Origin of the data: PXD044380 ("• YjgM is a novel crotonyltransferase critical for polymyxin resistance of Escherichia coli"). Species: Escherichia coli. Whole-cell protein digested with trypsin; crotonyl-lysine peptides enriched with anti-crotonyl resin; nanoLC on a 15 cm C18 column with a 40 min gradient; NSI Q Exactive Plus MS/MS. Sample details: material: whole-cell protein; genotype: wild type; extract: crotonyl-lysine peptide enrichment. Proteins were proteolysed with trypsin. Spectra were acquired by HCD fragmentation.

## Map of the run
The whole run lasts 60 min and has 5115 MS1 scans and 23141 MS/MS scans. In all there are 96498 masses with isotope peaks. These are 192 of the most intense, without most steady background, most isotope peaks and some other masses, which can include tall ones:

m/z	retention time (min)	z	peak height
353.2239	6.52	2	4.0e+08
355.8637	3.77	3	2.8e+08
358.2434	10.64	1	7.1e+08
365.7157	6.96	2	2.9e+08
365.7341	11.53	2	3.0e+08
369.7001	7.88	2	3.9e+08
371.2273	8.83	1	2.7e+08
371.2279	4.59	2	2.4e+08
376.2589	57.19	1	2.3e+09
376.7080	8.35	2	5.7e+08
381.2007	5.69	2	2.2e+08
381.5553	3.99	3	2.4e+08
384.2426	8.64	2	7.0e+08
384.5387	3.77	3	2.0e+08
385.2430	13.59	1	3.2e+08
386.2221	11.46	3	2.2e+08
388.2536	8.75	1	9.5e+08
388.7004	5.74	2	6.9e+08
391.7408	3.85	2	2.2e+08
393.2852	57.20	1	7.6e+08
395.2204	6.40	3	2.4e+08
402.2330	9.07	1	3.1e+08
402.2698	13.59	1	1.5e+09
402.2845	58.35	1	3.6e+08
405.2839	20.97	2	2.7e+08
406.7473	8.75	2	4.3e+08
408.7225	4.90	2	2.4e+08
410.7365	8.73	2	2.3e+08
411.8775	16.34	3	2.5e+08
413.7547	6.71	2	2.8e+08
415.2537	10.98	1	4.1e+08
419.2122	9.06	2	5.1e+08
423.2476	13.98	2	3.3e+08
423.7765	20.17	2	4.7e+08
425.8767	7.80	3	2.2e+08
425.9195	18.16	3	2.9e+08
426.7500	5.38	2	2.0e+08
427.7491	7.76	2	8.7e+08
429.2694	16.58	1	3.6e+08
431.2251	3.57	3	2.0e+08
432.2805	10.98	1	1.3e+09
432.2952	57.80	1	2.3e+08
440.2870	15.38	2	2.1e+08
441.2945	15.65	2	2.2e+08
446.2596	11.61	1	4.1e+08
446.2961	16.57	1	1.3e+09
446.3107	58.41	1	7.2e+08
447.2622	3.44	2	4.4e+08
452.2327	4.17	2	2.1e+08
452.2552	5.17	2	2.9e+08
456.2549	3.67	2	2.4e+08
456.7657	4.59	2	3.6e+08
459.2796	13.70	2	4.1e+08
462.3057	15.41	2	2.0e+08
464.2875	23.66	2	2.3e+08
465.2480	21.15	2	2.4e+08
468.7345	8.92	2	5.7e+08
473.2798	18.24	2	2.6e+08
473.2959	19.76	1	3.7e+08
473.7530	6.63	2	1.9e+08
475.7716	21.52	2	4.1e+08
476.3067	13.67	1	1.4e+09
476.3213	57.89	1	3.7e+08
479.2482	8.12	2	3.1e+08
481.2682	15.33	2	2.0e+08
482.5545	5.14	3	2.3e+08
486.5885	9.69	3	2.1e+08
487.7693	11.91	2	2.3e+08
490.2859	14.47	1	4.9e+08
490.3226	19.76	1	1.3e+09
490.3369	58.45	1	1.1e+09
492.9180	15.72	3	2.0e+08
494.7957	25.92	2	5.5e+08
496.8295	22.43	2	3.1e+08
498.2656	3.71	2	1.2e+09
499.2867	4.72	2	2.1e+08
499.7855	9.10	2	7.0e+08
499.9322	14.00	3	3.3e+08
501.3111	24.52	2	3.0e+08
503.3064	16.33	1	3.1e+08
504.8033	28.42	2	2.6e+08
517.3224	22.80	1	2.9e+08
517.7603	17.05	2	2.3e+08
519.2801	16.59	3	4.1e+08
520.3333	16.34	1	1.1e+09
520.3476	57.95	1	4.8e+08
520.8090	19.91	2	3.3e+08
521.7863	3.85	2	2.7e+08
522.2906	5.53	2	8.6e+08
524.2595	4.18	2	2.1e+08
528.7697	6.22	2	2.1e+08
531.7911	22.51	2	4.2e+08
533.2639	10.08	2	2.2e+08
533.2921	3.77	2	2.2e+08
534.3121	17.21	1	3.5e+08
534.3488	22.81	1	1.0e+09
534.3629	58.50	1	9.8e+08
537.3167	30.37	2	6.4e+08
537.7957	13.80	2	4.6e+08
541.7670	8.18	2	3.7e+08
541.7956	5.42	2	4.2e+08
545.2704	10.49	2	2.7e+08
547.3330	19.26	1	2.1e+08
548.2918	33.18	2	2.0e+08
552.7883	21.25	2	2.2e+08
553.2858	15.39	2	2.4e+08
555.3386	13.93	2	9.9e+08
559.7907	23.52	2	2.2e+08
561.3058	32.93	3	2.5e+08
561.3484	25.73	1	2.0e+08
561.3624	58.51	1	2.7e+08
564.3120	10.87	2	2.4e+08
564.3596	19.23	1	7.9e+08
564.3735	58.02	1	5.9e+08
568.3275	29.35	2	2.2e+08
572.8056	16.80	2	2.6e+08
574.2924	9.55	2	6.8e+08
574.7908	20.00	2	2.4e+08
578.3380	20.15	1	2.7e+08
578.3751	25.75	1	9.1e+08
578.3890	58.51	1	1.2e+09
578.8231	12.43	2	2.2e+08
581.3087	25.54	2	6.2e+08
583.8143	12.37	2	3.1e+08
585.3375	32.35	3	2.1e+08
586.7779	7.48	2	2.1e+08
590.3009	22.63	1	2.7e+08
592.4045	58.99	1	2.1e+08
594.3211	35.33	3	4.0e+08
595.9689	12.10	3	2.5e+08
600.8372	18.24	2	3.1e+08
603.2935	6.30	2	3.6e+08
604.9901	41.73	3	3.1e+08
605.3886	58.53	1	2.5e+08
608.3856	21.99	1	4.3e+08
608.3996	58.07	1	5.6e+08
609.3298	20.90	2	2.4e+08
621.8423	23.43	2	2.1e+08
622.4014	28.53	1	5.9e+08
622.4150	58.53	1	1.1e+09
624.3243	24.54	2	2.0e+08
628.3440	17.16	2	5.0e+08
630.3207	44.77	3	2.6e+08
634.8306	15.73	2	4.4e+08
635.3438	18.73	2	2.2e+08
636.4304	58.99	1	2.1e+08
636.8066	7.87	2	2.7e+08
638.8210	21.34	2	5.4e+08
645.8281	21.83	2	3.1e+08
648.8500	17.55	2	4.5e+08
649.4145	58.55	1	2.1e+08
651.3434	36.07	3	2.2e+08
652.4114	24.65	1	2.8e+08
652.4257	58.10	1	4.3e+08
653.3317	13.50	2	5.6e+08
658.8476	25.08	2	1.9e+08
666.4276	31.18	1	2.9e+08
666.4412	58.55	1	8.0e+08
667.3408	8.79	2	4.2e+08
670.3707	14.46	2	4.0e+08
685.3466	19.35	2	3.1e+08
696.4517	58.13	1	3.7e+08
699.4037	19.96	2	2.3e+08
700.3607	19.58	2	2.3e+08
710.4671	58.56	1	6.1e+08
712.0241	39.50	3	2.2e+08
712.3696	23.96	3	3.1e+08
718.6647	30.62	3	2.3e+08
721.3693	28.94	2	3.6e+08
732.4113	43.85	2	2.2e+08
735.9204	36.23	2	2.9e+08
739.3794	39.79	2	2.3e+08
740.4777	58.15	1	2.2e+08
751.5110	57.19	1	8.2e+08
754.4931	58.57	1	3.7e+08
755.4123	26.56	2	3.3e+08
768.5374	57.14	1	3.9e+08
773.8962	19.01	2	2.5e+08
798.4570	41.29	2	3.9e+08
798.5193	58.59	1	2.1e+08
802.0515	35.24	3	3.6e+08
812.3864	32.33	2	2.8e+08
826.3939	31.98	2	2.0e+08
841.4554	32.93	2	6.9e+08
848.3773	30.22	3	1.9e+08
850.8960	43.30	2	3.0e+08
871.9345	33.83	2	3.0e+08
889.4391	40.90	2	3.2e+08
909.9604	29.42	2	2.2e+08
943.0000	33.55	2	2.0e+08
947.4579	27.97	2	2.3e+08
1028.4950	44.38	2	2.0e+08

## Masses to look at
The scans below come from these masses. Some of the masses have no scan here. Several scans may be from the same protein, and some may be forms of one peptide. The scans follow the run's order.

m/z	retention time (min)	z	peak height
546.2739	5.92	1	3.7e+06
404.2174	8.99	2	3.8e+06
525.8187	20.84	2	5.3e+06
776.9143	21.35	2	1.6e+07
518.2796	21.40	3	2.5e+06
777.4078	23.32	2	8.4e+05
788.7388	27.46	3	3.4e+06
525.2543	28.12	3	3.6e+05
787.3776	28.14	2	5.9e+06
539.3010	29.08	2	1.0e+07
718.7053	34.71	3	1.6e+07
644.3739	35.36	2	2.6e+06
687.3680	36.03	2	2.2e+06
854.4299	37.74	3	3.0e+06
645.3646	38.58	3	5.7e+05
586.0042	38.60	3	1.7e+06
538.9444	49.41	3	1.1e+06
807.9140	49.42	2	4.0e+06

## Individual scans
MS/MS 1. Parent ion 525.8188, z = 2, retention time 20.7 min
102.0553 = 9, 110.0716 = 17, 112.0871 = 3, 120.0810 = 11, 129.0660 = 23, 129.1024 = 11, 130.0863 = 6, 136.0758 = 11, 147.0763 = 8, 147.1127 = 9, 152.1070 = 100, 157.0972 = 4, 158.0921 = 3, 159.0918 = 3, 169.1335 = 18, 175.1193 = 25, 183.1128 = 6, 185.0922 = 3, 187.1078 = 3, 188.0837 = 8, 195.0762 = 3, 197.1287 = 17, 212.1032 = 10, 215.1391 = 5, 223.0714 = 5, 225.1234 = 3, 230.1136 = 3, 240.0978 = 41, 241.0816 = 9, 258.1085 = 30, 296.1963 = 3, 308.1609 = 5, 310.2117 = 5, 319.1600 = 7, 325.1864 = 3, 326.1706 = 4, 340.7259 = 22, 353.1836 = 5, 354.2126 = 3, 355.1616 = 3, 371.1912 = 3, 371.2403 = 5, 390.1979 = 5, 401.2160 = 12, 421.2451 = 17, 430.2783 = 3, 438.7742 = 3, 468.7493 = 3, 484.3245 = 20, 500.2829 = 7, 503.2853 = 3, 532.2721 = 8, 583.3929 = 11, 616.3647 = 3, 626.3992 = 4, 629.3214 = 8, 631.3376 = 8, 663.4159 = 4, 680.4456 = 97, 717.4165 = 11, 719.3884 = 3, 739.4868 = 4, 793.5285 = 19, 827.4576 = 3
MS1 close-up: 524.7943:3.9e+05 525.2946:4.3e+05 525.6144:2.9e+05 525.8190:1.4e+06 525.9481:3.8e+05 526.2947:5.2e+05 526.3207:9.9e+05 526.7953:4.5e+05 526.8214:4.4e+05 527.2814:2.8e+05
Peak labels: a1 102.06 | imm R-NH3 112.09 | y1-NH3 158.09 | internal PV-CO 169.13 | y1 175.12 | internal PV 197.13 | a2 230.11 | b2-H2O 240.10 | b2-NH3 241.08 | b2 258.11 | internal LK[+68.0262] 310.21 | y5++ 340.73 | b3-H2O 353.18 | y2-NH3 354.21 | b3 371.19 | y2 371.24 | y3 484.32 | y4 583.39 | y5-NH3 663.42 | y5 680.45 | y6 793.53
Leading candidate: EQLPVLK[+68.0262]R
Certainty: high, 99%

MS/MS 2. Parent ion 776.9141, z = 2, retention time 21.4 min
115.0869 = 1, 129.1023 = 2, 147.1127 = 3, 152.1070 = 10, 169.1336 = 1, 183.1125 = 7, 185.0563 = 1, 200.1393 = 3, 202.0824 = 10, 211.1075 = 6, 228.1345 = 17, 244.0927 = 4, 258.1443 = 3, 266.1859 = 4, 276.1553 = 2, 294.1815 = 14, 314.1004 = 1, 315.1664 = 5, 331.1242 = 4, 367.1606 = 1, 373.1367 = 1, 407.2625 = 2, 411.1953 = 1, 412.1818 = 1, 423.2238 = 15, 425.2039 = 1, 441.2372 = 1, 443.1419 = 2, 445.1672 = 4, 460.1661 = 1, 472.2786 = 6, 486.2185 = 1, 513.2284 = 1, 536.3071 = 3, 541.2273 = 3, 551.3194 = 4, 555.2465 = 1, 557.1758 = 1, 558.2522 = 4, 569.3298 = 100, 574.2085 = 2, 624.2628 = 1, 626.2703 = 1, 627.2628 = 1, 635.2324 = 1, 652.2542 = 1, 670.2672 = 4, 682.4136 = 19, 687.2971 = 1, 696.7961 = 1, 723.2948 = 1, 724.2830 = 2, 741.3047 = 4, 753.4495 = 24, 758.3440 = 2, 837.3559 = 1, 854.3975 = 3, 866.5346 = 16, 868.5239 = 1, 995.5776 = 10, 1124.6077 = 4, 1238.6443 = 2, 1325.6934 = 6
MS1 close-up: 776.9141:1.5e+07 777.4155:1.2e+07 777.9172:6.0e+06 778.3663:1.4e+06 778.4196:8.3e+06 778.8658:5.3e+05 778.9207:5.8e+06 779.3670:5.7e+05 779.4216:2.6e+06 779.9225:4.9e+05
Peak labels: y1-H2O 129.10 | y1 147.11 | a2 200.14 | internal NS 202.08 | b2-NH3 211.11 | b2 228.13 | internal NE 244.09 | y2-H2O 258.14 | internal PK[+68.0262]-CO 266.19 | y2 276.16 | internal PK[+68.0262] 294.18 | b3 315.17 | internal SNE 331.12 | internal NEE 373.14 | internal LPK[+68.0262] 407.26 | b4-H2O 411.20 | b4-NH3 412.18 | internal PK[+68.0262]E 423.22 | internal NSNE 445.17 | internal SNEE 460.17 | y3 472.28 | internal NEEL 486.22 | internal LPK[+68.0262]E 536.31 | b5-NH3 541.23 | y4-H2O 551.32 | b5 558.25 | y4 569.33 | b6-NH3 670.27 | y5 682.41 | b6 687.30 | y6 753.45 | b8-NH3 854.40 | y7 866.53 | y8 995.58 | y11 1325.69
Leading candidate: INSNEELALPK[+68.0262]EK
Certainty: high, 99%

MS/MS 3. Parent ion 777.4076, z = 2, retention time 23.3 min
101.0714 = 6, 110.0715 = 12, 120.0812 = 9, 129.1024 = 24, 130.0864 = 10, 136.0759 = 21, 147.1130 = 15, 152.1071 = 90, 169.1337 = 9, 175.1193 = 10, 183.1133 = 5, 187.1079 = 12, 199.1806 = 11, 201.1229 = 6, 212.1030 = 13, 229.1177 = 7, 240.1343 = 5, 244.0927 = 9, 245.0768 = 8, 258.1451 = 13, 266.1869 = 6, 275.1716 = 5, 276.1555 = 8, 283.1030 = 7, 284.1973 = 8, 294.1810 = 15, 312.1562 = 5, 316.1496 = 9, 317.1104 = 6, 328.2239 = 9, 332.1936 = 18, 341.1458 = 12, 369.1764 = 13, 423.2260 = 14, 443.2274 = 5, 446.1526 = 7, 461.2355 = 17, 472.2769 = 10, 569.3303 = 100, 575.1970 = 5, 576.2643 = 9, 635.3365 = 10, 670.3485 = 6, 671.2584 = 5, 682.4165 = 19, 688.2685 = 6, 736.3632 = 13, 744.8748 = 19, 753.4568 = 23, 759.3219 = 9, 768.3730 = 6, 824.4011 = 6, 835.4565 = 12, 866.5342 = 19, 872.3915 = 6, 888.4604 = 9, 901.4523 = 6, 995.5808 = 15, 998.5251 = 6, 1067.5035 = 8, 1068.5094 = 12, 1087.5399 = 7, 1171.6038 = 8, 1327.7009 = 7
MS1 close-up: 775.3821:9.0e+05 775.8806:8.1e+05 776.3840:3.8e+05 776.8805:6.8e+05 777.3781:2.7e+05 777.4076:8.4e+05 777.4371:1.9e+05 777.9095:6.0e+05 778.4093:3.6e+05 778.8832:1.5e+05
Against scan 2, this peptide measures about 0.99 Da heavier. Recurring here: scan 2's y1, y2, y3, y4, y5, y6, y7 and y8. Moved by the same mass: scan 2's b2 to 229.12, b3 to 316.15, b6 to 688.27.
Peak labels: y1-H2O 129.10 | y1-NH3 130.09 | y1 147.11 | a2 201.12 | b2 229.12 | y2-H2O 258.15 | y2 276.16 | b3 316.15 | internal N[+0.9840]SN 317.11 | internal PK[+68.0262]E 423.23 | internal N[+0.9840]SNE 446.15 | y3 472.28 | y4 569.33 | b6-NH3 671.26 | y5 682.42 | b6 688.27 | y6 753.46 | y7 866.53 | b8 872.39 | y8 995.58
Leading candidate: IN[+0.9840]SNEELALPK[+68.0262]EK
Certainty: fairly high, 90%

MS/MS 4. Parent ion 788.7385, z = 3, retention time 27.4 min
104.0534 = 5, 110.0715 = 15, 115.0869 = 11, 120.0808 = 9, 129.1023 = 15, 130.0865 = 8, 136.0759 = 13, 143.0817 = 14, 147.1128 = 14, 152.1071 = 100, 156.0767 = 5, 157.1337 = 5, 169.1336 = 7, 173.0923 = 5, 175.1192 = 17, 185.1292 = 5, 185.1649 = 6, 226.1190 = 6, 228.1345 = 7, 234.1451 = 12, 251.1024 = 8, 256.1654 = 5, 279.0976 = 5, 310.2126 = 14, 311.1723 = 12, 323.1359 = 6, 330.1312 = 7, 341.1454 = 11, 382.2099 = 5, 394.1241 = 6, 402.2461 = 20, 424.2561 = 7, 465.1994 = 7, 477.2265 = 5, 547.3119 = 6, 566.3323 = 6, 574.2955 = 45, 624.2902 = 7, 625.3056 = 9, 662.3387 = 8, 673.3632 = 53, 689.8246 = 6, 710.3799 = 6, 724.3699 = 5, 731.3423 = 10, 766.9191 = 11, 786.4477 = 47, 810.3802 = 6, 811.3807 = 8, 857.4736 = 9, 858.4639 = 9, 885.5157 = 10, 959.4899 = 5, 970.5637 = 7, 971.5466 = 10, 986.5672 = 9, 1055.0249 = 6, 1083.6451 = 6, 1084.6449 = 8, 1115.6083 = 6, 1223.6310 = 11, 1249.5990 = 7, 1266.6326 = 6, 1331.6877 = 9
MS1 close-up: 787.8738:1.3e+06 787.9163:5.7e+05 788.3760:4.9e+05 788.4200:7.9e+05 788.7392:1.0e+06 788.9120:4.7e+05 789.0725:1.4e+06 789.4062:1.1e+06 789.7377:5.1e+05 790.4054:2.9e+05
Peak labels: imm M 104.05 | imm H 110.07 | a2 115.09 | b2 143.08 | internal AL-CO 157.13 | y1 175.12 | internal AL 185.13 | internal LN 228.13 | b3 256.17 | internal NK[+68.0262] 311.17 | y3 402.25 | internal LNK[+68.0262] 424.26 | b5 566.33 | y5 574.30 | b11++ 625.31 | y6 673.36 | b12++ 689.82 | b13-H2O++ 731.34 | y7 786.45 | y8 885.52 | y9 986.57 | y18++ 1055.02 | y10 1115.61 | b11 1249.60 | y12 1331.69
Leading candidate: AALNK[+68.0262]MQAHSEETVIVGDNLR
Certainty: high, 99%

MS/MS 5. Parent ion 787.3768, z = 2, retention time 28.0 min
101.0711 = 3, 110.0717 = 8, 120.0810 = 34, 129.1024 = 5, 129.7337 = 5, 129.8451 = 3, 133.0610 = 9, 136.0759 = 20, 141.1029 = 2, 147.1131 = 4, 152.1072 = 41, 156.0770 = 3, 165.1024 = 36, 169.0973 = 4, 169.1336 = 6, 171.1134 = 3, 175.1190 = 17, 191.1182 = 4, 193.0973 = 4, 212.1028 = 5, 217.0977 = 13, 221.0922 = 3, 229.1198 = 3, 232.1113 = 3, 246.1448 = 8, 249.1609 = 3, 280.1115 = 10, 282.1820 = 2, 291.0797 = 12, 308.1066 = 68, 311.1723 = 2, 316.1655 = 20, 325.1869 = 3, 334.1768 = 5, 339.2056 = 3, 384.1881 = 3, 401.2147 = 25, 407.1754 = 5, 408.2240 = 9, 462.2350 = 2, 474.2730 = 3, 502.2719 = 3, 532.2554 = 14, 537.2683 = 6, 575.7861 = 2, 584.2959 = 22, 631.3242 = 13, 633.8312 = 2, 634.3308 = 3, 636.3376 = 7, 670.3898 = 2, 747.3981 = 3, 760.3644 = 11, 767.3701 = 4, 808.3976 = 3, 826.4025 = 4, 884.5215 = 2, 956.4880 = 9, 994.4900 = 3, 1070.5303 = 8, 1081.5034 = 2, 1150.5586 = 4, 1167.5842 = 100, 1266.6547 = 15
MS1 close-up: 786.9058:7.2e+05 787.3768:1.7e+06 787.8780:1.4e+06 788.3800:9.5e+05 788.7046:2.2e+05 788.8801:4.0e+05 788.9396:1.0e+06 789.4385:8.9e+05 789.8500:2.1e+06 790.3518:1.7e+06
Peak labels: imm F 120.08 | y1 175.12 | internal PN 212.10 | internal EV 229.12 | a2 280.11 | b2 308.11 | internal NK[+68.0262] 311.17 | y3-NH3 384.19 | y3 401.21 | b3 407.18 | internal PNK[+68.0262] 408.22 | y4 532.26 | internal PNK[+68.0262]E 537.27 | y9-NH3++ 575.79 | y9++ 584.30 | y5 631.32 | y10++ 633.83 | y10++ iso1 634.33 | internal PNK[+68.0262]EV 636.34 | y6 760.36 | y7 956.49 | y8 1070.53 | y9-NH3 1150.56 | y9 1167.58 | y10 1266.65
Leading candidate: FC[+57.0215]VPNK[+68.0262]EVMPER
Certainty: high, 99%

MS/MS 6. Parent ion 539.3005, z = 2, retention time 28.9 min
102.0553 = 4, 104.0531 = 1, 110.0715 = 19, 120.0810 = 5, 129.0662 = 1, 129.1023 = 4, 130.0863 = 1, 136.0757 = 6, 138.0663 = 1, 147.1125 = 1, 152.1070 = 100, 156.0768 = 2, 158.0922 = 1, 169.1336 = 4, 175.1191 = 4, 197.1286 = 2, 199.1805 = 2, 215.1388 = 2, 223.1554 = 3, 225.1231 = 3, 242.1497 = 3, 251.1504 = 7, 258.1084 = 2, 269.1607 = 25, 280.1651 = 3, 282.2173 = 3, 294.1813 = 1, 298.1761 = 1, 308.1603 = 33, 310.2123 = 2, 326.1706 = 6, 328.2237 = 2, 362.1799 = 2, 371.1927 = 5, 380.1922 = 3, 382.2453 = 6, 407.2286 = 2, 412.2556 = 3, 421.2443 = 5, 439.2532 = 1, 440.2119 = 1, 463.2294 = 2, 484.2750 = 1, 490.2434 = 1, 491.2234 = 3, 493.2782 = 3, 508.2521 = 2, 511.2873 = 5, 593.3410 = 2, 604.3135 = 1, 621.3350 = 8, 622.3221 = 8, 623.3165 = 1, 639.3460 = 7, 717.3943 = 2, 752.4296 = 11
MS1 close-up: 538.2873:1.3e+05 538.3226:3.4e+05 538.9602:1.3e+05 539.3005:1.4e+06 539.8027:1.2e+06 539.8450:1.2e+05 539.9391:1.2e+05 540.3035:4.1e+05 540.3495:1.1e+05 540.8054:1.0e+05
Peak labels: a1 102.06 | imm H 110.07 | internal LQ 242.15 | y2-H2O 251.15 | internal QE 258.11 | y2 269.16 | internal K[+68.0262]L-CO 282.22 | a2 298.18 | b2-H2O 308.16 | internal K[+68.0262]L 310.21 | b2 326.17 | internal ELH-H2O 362.18 | internal LQE 371.19 | internal ELH 380.19 | y3 382.25 | b3-H2O 421.24 | b3 439.25 | internal LQEL 484.28 | y4-H2O 493.28 | internal QELH 508.25 | y4 511.29 | y5-H2O 621.34 | y5-NH3 622.32 | y5 639.35 | y6 752.43
Leading candidate: EK[+68.0262]LQELHI
Certainty: high, 99%

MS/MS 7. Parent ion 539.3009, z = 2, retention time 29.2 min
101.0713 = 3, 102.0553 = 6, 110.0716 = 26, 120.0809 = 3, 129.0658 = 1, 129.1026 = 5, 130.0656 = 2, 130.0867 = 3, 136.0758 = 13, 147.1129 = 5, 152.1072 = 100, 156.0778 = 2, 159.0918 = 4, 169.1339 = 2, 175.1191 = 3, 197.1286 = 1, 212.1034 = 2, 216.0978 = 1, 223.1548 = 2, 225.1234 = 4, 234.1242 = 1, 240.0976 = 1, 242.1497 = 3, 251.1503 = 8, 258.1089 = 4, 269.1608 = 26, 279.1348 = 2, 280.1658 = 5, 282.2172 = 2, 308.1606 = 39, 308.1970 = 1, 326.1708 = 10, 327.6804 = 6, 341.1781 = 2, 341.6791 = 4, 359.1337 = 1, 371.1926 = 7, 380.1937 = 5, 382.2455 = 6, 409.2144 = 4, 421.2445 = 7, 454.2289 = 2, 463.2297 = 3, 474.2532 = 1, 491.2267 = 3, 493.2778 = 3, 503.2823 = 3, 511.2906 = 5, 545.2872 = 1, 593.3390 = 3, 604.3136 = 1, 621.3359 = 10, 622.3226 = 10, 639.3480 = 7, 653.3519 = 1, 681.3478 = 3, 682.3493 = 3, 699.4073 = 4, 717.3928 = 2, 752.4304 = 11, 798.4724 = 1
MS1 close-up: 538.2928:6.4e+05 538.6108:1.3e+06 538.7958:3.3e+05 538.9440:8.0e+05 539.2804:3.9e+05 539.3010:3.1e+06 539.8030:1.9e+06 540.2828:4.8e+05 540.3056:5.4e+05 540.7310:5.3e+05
The same precursor as scan 6 and at about the same time. Recurring here: that scan's b2, y2, y3, y4, y5 and y6.
Peak labels: imm Q 101.07 | a1 102.06 | imm H 110.07 | internal QE-H2O 240.10 | internal LQ 242.15 | y2-H2O 251.15 | internal QE 258.11 | y2 269.16 | b2-H2O 308.16 | b2 326.17 | internal LQE 371.19 | internal ELH 380.19 | y3 382.25 | b3-H2O 421.24 | y4-H2O 493.28 | y4 511.29 | y5-H2O 621.34 | y5-NH3 622.32 | y5 639.35 | y6 752.43
Leading candidate: EK[+68.0262]LQELHI
Certainty: high, 99%

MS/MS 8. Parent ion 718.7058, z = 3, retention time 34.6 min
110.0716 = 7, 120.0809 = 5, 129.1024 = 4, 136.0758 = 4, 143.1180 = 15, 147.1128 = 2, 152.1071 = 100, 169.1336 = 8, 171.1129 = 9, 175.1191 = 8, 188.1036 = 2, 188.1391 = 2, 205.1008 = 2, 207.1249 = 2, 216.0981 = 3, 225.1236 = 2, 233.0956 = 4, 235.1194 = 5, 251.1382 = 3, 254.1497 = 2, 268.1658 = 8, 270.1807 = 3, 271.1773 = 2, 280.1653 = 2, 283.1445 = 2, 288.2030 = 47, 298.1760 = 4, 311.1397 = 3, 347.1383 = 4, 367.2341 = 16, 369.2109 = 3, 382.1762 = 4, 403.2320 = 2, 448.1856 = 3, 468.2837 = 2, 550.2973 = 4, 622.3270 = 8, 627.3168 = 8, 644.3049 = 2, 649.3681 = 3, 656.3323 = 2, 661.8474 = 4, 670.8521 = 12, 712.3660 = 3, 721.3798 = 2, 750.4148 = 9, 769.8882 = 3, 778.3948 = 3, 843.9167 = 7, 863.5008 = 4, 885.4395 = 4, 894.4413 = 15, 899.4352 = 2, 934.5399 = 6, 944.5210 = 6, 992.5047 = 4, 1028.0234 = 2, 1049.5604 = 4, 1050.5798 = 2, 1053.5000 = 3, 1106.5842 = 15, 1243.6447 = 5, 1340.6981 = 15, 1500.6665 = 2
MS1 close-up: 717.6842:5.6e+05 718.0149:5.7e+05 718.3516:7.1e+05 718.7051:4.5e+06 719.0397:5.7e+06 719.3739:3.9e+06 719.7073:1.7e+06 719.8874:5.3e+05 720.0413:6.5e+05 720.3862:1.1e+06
Peak labels: imm H 110.07 | imm F 120.08 | a2 143.12 | b2 171.11 | y1 175.12 | internal NT-CO 188.10 | internal TM-CO 205.10 | internal PH-CO 207.12 | internal NT 216.10 | internal TM 233.10 | internal PH 235.12 | internal AK[+68.0262] 268.17 | internal K[+68.0262]T-CO 270.18 | y2-NH3 271.18 | internal K[+68.0262]T-H2O 280.17 | y2 288.20 | internal K[+68.0262]T 298.18 | internal TMN 347.14 | b3 367.23 | internal AK[+68.0262]T 369.21 | y3 403.23 | internal TMNT 448.19 | b4 468.28 | y4 550.30 | y11++ 622.33 | y5 649.37 | y12-H2O++ 661.85 | y12++ 670.85 | y13-H2O++ 712.37 | y13++ 721.38 | y6 750.41 | y14-NH3++ 769.89 | y14++ 778.39 | y15++ 843.92 | y7 863.50 | y16-H2O++ 885.44 | y16++ 894.44 | y8 934.54 | y17++ 992.50 | y18++ 1028.02 | y9 1049.56 | y10 1106.58 | y11 1243.64 | y12 1340.70
Leading candidate: VAK[+68.0262]TMNTPHGDAITVFDLR
Certainty: high, 99%

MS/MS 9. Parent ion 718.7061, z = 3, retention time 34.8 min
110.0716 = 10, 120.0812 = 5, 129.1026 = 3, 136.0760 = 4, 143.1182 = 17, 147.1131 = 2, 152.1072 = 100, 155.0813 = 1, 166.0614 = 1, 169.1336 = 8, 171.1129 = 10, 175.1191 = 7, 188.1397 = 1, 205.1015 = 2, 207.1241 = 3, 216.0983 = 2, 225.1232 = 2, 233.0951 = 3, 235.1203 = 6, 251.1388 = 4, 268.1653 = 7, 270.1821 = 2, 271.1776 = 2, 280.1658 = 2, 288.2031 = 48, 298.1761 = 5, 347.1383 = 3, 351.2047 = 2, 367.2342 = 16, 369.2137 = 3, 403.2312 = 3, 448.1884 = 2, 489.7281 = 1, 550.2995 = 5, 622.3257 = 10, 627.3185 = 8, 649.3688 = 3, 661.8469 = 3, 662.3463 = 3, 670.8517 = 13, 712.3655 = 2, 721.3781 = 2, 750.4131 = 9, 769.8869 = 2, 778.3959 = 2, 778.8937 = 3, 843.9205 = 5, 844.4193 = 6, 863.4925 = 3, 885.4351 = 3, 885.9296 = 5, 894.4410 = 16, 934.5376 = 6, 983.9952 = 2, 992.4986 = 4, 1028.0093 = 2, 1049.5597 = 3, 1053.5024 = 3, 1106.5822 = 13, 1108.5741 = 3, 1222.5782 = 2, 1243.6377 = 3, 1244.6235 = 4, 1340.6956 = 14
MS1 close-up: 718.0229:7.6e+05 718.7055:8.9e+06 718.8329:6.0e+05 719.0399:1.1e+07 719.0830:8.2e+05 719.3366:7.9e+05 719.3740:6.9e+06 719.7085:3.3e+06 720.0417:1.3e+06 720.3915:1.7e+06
The same precursor as scan 8 and at about the same time. The peaks in common include scan 8's y12, y12++, y13++, y14++, y15++, y16++, y17++ and y18++.
Peak labels: imm H 110.07 | imm F 120.08 | a2 143.12 | b2 171.11 | y1 175.12 | internal TM-CO 205.10 | internal PH-CO 207.12 | internal NT 216.10 | internal TM 233.10 | internal PH 235.12 | internal AK[+68.0262] 268.17 | internal K[+68.0262]T-CO 270.18 | y2-NH3 271.18 | internal K[+68.0262]T-H2O 280.17 | y2 288.20 | internal K[+68.0262]T 298.18 | internal TMN 347.14 | internal AK[+68.0262]T-H2O 351.20 | b3 367.23 | internal AK[+68.0262]T 369.21 | y3 403.23 | internal TMNT 448.19 | y4 550.30 | y11++ 622.33 | y5 649.37 | y12-H2O++ 661.85 | y12-NH3++ 662.35 | y12++ 670.85 | y13-H2O++ 712.37 | y13++ 721.38 | y6 750.41 | y14-NH3++ 769.89 | y14++ 778.40 | y14++ iso1 778.89 | y15++ 843.92 | y15++ iso1 844.42 | y7 863.49 | y16-H2O++ 885.44 | y16-NH3++ 885.93 | y16++ 894.44 | y8 934.54 | y17-NH3++ 984.00 | y17++ 992.50 | y18++ 1028.01 | y9 1049.56 | y10 1106.58 | y11 1243.64 | y12 1340.70
Leading candidate: VAK[+68.0262]TMNTPHGDAITVFDLR
Certainty: high, 99%

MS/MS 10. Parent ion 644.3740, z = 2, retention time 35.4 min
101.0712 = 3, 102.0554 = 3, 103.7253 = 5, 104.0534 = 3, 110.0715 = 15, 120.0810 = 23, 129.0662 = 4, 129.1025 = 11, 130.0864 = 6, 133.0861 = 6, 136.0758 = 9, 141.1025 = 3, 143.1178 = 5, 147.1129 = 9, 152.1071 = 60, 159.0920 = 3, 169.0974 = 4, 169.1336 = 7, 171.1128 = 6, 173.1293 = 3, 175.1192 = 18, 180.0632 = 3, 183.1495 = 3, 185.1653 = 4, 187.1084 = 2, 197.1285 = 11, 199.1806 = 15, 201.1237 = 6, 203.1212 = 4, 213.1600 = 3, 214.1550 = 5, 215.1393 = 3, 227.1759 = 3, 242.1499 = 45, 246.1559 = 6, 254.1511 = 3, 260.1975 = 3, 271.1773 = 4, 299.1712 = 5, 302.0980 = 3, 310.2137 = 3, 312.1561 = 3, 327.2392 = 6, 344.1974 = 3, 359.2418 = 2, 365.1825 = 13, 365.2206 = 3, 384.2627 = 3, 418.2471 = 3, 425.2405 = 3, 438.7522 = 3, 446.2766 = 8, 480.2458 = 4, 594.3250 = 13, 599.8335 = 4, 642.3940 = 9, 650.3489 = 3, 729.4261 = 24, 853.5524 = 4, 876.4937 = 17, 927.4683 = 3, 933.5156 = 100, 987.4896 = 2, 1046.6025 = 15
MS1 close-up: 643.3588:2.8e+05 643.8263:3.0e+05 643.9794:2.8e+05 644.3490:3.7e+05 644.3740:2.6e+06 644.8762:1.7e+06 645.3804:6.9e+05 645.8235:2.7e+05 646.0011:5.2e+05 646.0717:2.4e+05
Peak labels: a2 101.07 | imm F 120.08 | b2 129.07 | internal GL-CO 143.12 | internal GL 171.11 | internal SL-CO 173.13 | y1 175.12 | internal LI-CO 199.18 | internal SL 201.12 | a3 214.16 | internal LI 227.18 | b3 242.15 | y2 246.16 | y3 359.24 | y6++ 365.22 | y7++ 438.75 | y4 446.28 | y5 642.39 | y6 729.43 | y7 876.49 | y8 933.52 | y9 1046.60
Leading candidate: AGLIGFSK[+68.0262]SLAR
Certainty: high, 99%

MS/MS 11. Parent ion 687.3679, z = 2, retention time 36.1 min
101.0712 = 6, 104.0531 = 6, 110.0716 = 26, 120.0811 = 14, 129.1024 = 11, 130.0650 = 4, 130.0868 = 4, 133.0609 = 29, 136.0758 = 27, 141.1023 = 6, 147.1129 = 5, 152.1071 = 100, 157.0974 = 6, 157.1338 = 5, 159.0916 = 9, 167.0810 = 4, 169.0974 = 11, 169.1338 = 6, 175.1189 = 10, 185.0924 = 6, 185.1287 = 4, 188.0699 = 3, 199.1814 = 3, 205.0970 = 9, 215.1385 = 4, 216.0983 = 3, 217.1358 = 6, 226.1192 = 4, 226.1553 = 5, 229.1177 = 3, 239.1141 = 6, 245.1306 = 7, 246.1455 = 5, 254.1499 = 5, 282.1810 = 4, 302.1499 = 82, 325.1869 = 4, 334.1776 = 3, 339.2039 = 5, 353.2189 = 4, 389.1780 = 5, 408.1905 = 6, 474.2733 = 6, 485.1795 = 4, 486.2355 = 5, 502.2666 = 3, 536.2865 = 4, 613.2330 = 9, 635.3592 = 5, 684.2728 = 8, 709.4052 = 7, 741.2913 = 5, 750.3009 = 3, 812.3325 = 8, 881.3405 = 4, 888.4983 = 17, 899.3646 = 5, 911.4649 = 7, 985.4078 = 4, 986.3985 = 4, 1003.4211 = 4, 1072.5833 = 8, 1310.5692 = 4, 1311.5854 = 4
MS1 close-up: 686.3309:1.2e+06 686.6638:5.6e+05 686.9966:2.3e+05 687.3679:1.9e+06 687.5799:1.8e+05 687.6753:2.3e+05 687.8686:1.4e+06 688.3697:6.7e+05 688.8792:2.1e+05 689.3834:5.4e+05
Peak labels: imm F 120.08 | imm Y 136.08 | imm W 159.09 | y1 205.10 | b2 226.16 | y2 302.15 | internal VGK[+68.0262] 353.22 | y3 389.18 | internal PFY 408.19 | y4 486.24 | b4 536.29 | b5 635.36 | b7 888.50 | b9 1072.58
Leading candidate: KPFYVGK[+68.0262]PSPW
Certainty: fairly high, 90%

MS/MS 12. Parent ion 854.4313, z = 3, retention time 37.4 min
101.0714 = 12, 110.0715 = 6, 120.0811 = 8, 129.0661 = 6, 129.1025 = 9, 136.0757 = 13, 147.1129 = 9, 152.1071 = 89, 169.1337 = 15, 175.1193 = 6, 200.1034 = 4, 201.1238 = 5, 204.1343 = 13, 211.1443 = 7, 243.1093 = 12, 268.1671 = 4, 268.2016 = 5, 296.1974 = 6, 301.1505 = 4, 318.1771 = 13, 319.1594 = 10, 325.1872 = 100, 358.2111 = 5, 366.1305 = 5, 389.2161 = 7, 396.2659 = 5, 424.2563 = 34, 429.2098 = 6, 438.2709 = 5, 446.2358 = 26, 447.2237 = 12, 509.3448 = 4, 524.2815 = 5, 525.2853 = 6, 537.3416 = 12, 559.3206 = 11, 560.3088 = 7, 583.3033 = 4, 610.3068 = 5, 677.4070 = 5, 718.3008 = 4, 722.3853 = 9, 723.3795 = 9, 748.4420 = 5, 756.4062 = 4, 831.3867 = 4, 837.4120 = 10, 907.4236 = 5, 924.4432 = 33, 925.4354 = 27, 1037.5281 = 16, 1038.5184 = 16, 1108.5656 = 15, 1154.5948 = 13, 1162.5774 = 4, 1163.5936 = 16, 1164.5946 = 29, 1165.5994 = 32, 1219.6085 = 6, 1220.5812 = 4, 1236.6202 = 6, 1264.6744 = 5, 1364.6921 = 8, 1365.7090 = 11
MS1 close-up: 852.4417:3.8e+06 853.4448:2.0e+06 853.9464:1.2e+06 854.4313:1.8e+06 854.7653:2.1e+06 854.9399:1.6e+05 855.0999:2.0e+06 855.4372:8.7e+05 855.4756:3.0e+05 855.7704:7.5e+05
Peak labels: a2 101.07 | b2 129.07 | y1-H2O 129.10 | imm Y 136.08 | y1 147.11 | internal AQ 200.10 | internal IS 201.12 | y2 204.13 | internal NGA 243.11 | internal AK[+68.0262] 268.17 | internal K[+68.0262]V-CO 268.20 | internal K[+68.0262]V 296.20 | y3-NH3 301.15 | y3 318.18 | b3 325.19 | internal SDY 366.13 | y4 389.22 | b4 424.26 | y5-NH3 429.21 | y5 446.24 | a5 509.34 | b5 537.34 | y6 559.32 | y12-NH3++ 610.31 | y7 722.39 | b8-H2O 748.44 | y8 837.41 | y9-NH3 907.42 | y9 924.44 | y19-NH3++ 925.44 | y10 1037.53 | y11 1108.57 | y12-NH3 1219.61 | y12 1236.62 | y14 1364.69
Leading candidate: GAK[+68.0262]VIGTATSENGAQAISDYLGANGK
Certainty: high, 99%

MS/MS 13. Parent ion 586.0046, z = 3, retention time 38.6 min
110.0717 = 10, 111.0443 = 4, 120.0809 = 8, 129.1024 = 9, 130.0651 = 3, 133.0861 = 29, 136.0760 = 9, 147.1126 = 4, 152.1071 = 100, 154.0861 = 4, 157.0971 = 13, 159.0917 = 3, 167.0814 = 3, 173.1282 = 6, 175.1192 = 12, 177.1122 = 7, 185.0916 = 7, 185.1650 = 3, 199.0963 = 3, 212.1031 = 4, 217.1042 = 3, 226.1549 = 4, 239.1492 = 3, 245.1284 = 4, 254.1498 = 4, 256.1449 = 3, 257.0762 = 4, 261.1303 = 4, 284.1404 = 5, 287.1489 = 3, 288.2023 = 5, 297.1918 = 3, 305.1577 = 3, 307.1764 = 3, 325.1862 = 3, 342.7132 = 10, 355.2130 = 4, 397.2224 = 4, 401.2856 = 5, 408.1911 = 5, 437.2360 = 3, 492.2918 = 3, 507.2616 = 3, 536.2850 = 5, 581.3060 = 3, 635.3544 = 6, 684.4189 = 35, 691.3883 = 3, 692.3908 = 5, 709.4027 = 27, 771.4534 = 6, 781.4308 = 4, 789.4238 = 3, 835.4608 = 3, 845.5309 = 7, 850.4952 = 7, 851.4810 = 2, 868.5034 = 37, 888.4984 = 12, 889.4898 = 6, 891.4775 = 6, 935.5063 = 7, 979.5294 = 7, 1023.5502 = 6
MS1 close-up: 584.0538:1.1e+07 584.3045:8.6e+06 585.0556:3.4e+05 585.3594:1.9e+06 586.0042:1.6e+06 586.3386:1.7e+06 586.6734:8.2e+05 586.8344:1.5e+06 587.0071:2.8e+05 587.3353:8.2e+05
Compared with scan 11, the neutral mass is about 382.27 Da heavier. Recurring here: that scan's b2, b4, b5 and b7. Shifted by that mass: that scan's y2 to 684.42 (y5 here), y3 to 771.45 (y6 here), y4 to 868.50 (y7 here).
Peak labels: imm F 120.08 | imm Y 136.08 | imm W 159.09 | y1 175.12 | b2 226.15 | y2 288.20 | y5++ 342.71 | b3-H2O 355.21 | internal PWI 397.22 | y3 401.29 | internal PFY 408.19 | internal PFYV 507.26 | b4 536.29 | internal PSPWI 581.31 | b5 635.35 | y5 684.42 | y11++ 692.39 | y6 771.45 | y7-H2O 850.50 | y7-NH3 851.48 | y7 868.50 | b7 888.50
Leading candidate: KPFYVGK[+68.0262]PSPWIIR
Certainty: high, 99%

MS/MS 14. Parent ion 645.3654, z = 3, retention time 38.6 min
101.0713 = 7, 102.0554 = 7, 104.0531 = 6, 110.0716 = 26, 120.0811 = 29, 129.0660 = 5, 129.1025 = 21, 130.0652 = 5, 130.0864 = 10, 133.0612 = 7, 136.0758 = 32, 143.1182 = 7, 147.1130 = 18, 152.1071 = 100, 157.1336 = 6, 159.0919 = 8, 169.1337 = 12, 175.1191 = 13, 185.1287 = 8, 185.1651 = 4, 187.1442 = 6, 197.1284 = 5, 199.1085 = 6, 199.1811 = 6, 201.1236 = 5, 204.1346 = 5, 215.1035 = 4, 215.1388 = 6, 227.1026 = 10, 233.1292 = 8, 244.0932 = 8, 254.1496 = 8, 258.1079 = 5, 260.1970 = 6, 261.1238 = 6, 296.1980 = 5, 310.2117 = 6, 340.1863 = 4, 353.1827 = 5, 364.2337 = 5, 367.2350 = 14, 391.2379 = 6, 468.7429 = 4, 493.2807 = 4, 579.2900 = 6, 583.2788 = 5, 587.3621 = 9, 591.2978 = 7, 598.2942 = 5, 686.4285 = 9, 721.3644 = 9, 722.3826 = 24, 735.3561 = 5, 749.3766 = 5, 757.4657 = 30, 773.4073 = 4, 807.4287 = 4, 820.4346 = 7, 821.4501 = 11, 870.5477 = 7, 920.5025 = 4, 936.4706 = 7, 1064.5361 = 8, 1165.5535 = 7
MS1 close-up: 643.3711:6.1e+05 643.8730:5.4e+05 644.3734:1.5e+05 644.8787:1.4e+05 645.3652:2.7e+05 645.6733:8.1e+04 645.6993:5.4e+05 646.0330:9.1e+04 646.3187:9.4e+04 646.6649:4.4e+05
Peak labels: imm Q 101.07 | imm E 102.06 | imm M 104.05 | imm H 110.07 | y1-H2O 129.10 | y1-NH3 130.09 | y1 147.11 | a2 199.18 | y2 260.20 | b3 364.23 | internal AVK[+68.0262] 367.24 | y3 391.24 | b9++ 468.74 | b4 493.28 | y4 587.36 | y5 686.43 | b7 722.38 | y6 757.47 | b8 821.45 | y7 870.55 | b9 936.47 | b10 1064.54
Leading candidate: ILHETGAVDQIAVK[+68.0262]MLK
Certainty: high, 99%

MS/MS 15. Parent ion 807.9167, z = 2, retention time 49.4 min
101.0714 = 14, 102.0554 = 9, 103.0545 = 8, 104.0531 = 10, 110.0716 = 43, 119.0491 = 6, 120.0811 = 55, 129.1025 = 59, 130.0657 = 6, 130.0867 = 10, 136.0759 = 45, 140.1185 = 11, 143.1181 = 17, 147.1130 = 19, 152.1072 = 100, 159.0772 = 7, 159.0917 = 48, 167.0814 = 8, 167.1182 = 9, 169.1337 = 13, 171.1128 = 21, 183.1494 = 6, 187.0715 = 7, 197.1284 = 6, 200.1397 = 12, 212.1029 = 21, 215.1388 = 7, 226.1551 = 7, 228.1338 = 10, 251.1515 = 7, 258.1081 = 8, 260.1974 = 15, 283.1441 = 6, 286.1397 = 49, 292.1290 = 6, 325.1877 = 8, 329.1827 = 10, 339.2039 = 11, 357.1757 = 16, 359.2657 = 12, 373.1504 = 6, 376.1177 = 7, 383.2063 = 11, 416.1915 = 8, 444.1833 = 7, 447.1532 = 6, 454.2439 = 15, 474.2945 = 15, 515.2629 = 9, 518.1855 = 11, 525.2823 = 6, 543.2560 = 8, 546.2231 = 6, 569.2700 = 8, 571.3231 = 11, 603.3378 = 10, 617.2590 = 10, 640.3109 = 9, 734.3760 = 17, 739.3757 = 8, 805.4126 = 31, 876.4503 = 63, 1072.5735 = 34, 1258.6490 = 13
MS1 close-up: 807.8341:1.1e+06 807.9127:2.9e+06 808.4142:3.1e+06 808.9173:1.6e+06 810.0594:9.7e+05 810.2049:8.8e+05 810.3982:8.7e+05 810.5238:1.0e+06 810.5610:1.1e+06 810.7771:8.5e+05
Peak labels: imm E 102.06 | imm M 104.05 | y1-H2O 129.10 | y1-NH3 130.09 | a2 143.12 | y1 147.11 | imm W 159.09 | b2 171.11 | internal ADA 258.11 | y2 260.20 | b3 286.14 | a4 329.18 | internal K[+68.0262]AA 339.20 | b4 357.18 | y3 359.27 | internal DAW 373.15 | internal MED 376.12 | internal AMED 447.15 | internal AWK[+68.0262] 454.24 | y4 474.29 | a5 515.26 | internal AWK[+68.0262]A 525.28 | b5 543.26 | internal DAWK[+68.0262] 569.27 | y5 603.34 | y6 734.38 | b6 739.38 | y7 805.41 | y8 876.45 | y9 1072.57 | y10 1258.65
Leading candidate: VADAWK[+68.0262]AAMEDVLK
Certainty: high, 99%

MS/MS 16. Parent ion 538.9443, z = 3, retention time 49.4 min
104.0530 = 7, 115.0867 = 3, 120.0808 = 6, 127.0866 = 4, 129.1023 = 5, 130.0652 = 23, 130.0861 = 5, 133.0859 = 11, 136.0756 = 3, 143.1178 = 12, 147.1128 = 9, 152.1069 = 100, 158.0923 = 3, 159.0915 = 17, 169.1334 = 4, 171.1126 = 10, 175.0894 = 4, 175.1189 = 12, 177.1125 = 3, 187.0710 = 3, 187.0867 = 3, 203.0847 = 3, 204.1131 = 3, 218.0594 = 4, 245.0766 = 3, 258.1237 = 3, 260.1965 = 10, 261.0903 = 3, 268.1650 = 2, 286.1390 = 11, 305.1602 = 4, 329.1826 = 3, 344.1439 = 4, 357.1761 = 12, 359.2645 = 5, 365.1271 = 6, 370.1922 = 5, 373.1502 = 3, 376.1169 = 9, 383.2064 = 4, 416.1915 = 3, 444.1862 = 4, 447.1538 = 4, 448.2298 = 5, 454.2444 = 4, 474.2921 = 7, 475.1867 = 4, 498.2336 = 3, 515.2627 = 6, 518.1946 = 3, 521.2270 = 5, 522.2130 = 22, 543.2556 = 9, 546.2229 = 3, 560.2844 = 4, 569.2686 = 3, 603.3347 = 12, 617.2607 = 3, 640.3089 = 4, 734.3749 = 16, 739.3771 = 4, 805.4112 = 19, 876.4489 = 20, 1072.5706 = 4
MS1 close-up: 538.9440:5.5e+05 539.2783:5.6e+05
The same neutral mass as scan 15, at another charge and at about the same time. Recurring here: that scan's y2, y3, y4, y5, y6, y7, y8 and y9.
Peak labels: imm M 104.05 | y1-H2O 129.10 | y1-NH3 130.09 | a2 143.12 | y1 147.11 | imm W 159.09 | b2 171.11 | y2 260.20 | b3 286.14 | a4 329.18 | internal EDV 344.14 | b4 357.18 | y3 359.26 | b6++ 370.19 | internal DAW 373.15 | internal MED 376.12 | internal ADAW 444.19 | internal AMED 447.15 | internal AWK[+68.0262] 454.24 | y4 474.29 | internal MEDV 475.19 | b9-NH3++ 498.23 | a5 515.26 | b5 543.26 | internal DAWK[+68.0262] 569.27 | y5 603.33 | y6 734.37 | b6 739.38 | y7 805.41 | y8 876.45 | y9 1072.57
Leading candidate: VADAWK[+68.0262]AAMEDVLK
Certainty: high, 99%

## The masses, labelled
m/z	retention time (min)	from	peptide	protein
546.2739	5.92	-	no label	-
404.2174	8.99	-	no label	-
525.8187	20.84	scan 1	EQLPVLK[+68.0262]R	narK
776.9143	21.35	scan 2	INSNEELALPK[+68.0262]EK	luxS
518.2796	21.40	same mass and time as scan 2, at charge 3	INSNEELALPK[+68.0262]EK	luxS
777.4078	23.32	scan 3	IN[+0.9840]SNEELALPK[+68.0262]EK	luxS
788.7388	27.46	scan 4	AALNK[+68.0262]MQAHSEETVIVGDNLR	nagD
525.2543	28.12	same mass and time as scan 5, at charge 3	FC[+57.0215]VPNK[+68.0262]EVMPER	luxS
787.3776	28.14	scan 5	FC[+57.0215]VPNK[+68.0262]EVMPER	luxS
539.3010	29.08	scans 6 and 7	EK[+68.0262]LQELHI	luxS
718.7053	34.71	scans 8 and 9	VAK[+68.0262]TMNTPHGDAITVFDLR	luxS
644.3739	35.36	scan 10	AGLIGFSK[+68.0262]SLAR	fabG
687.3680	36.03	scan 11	KPFYVGK[+68.0262]PSPW	nagD
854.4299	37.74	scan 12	GAK[+68.0262]VIGTATSENGAQAISDYLGANGK	fabG
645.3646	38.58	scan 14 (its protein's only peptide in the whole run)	ILHETGAVDQIAVK[+68.0262]MLK	gntU (rests on one peptide)
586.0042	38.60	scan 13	KPFYVGK[+68.0262]PSPWIIR	nagD
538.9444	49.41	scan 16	VADAWK[+68.0262]AAMEDVLK	luxS
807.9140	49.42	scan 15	VADAWK[+68.0262]AAMEDVLK	luxS

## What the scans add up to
- Scans 2, 3, 5, 6, 7, 8, 9, 15 and 16: 5 peptides of S-ribosylhomocysteine lyase (luxS, P45578). These scans cover residues 21-51, 100-113 and 153-171 of its 171 residues.
- Scans 4, 11 and 13: 3 peptides of Ribonucleotide monophosphatase NagD (nagD, P0AF25). These scans cover residues 170-204 of its 250 residues.
- Scans 10 and 12: 2 peptides of 3-oxoacyl-[acyl-carrier-protein] reductase FabG (fabG, P0AEK2). These scans cover residues 29-54 and 156-167 of its 244 residues.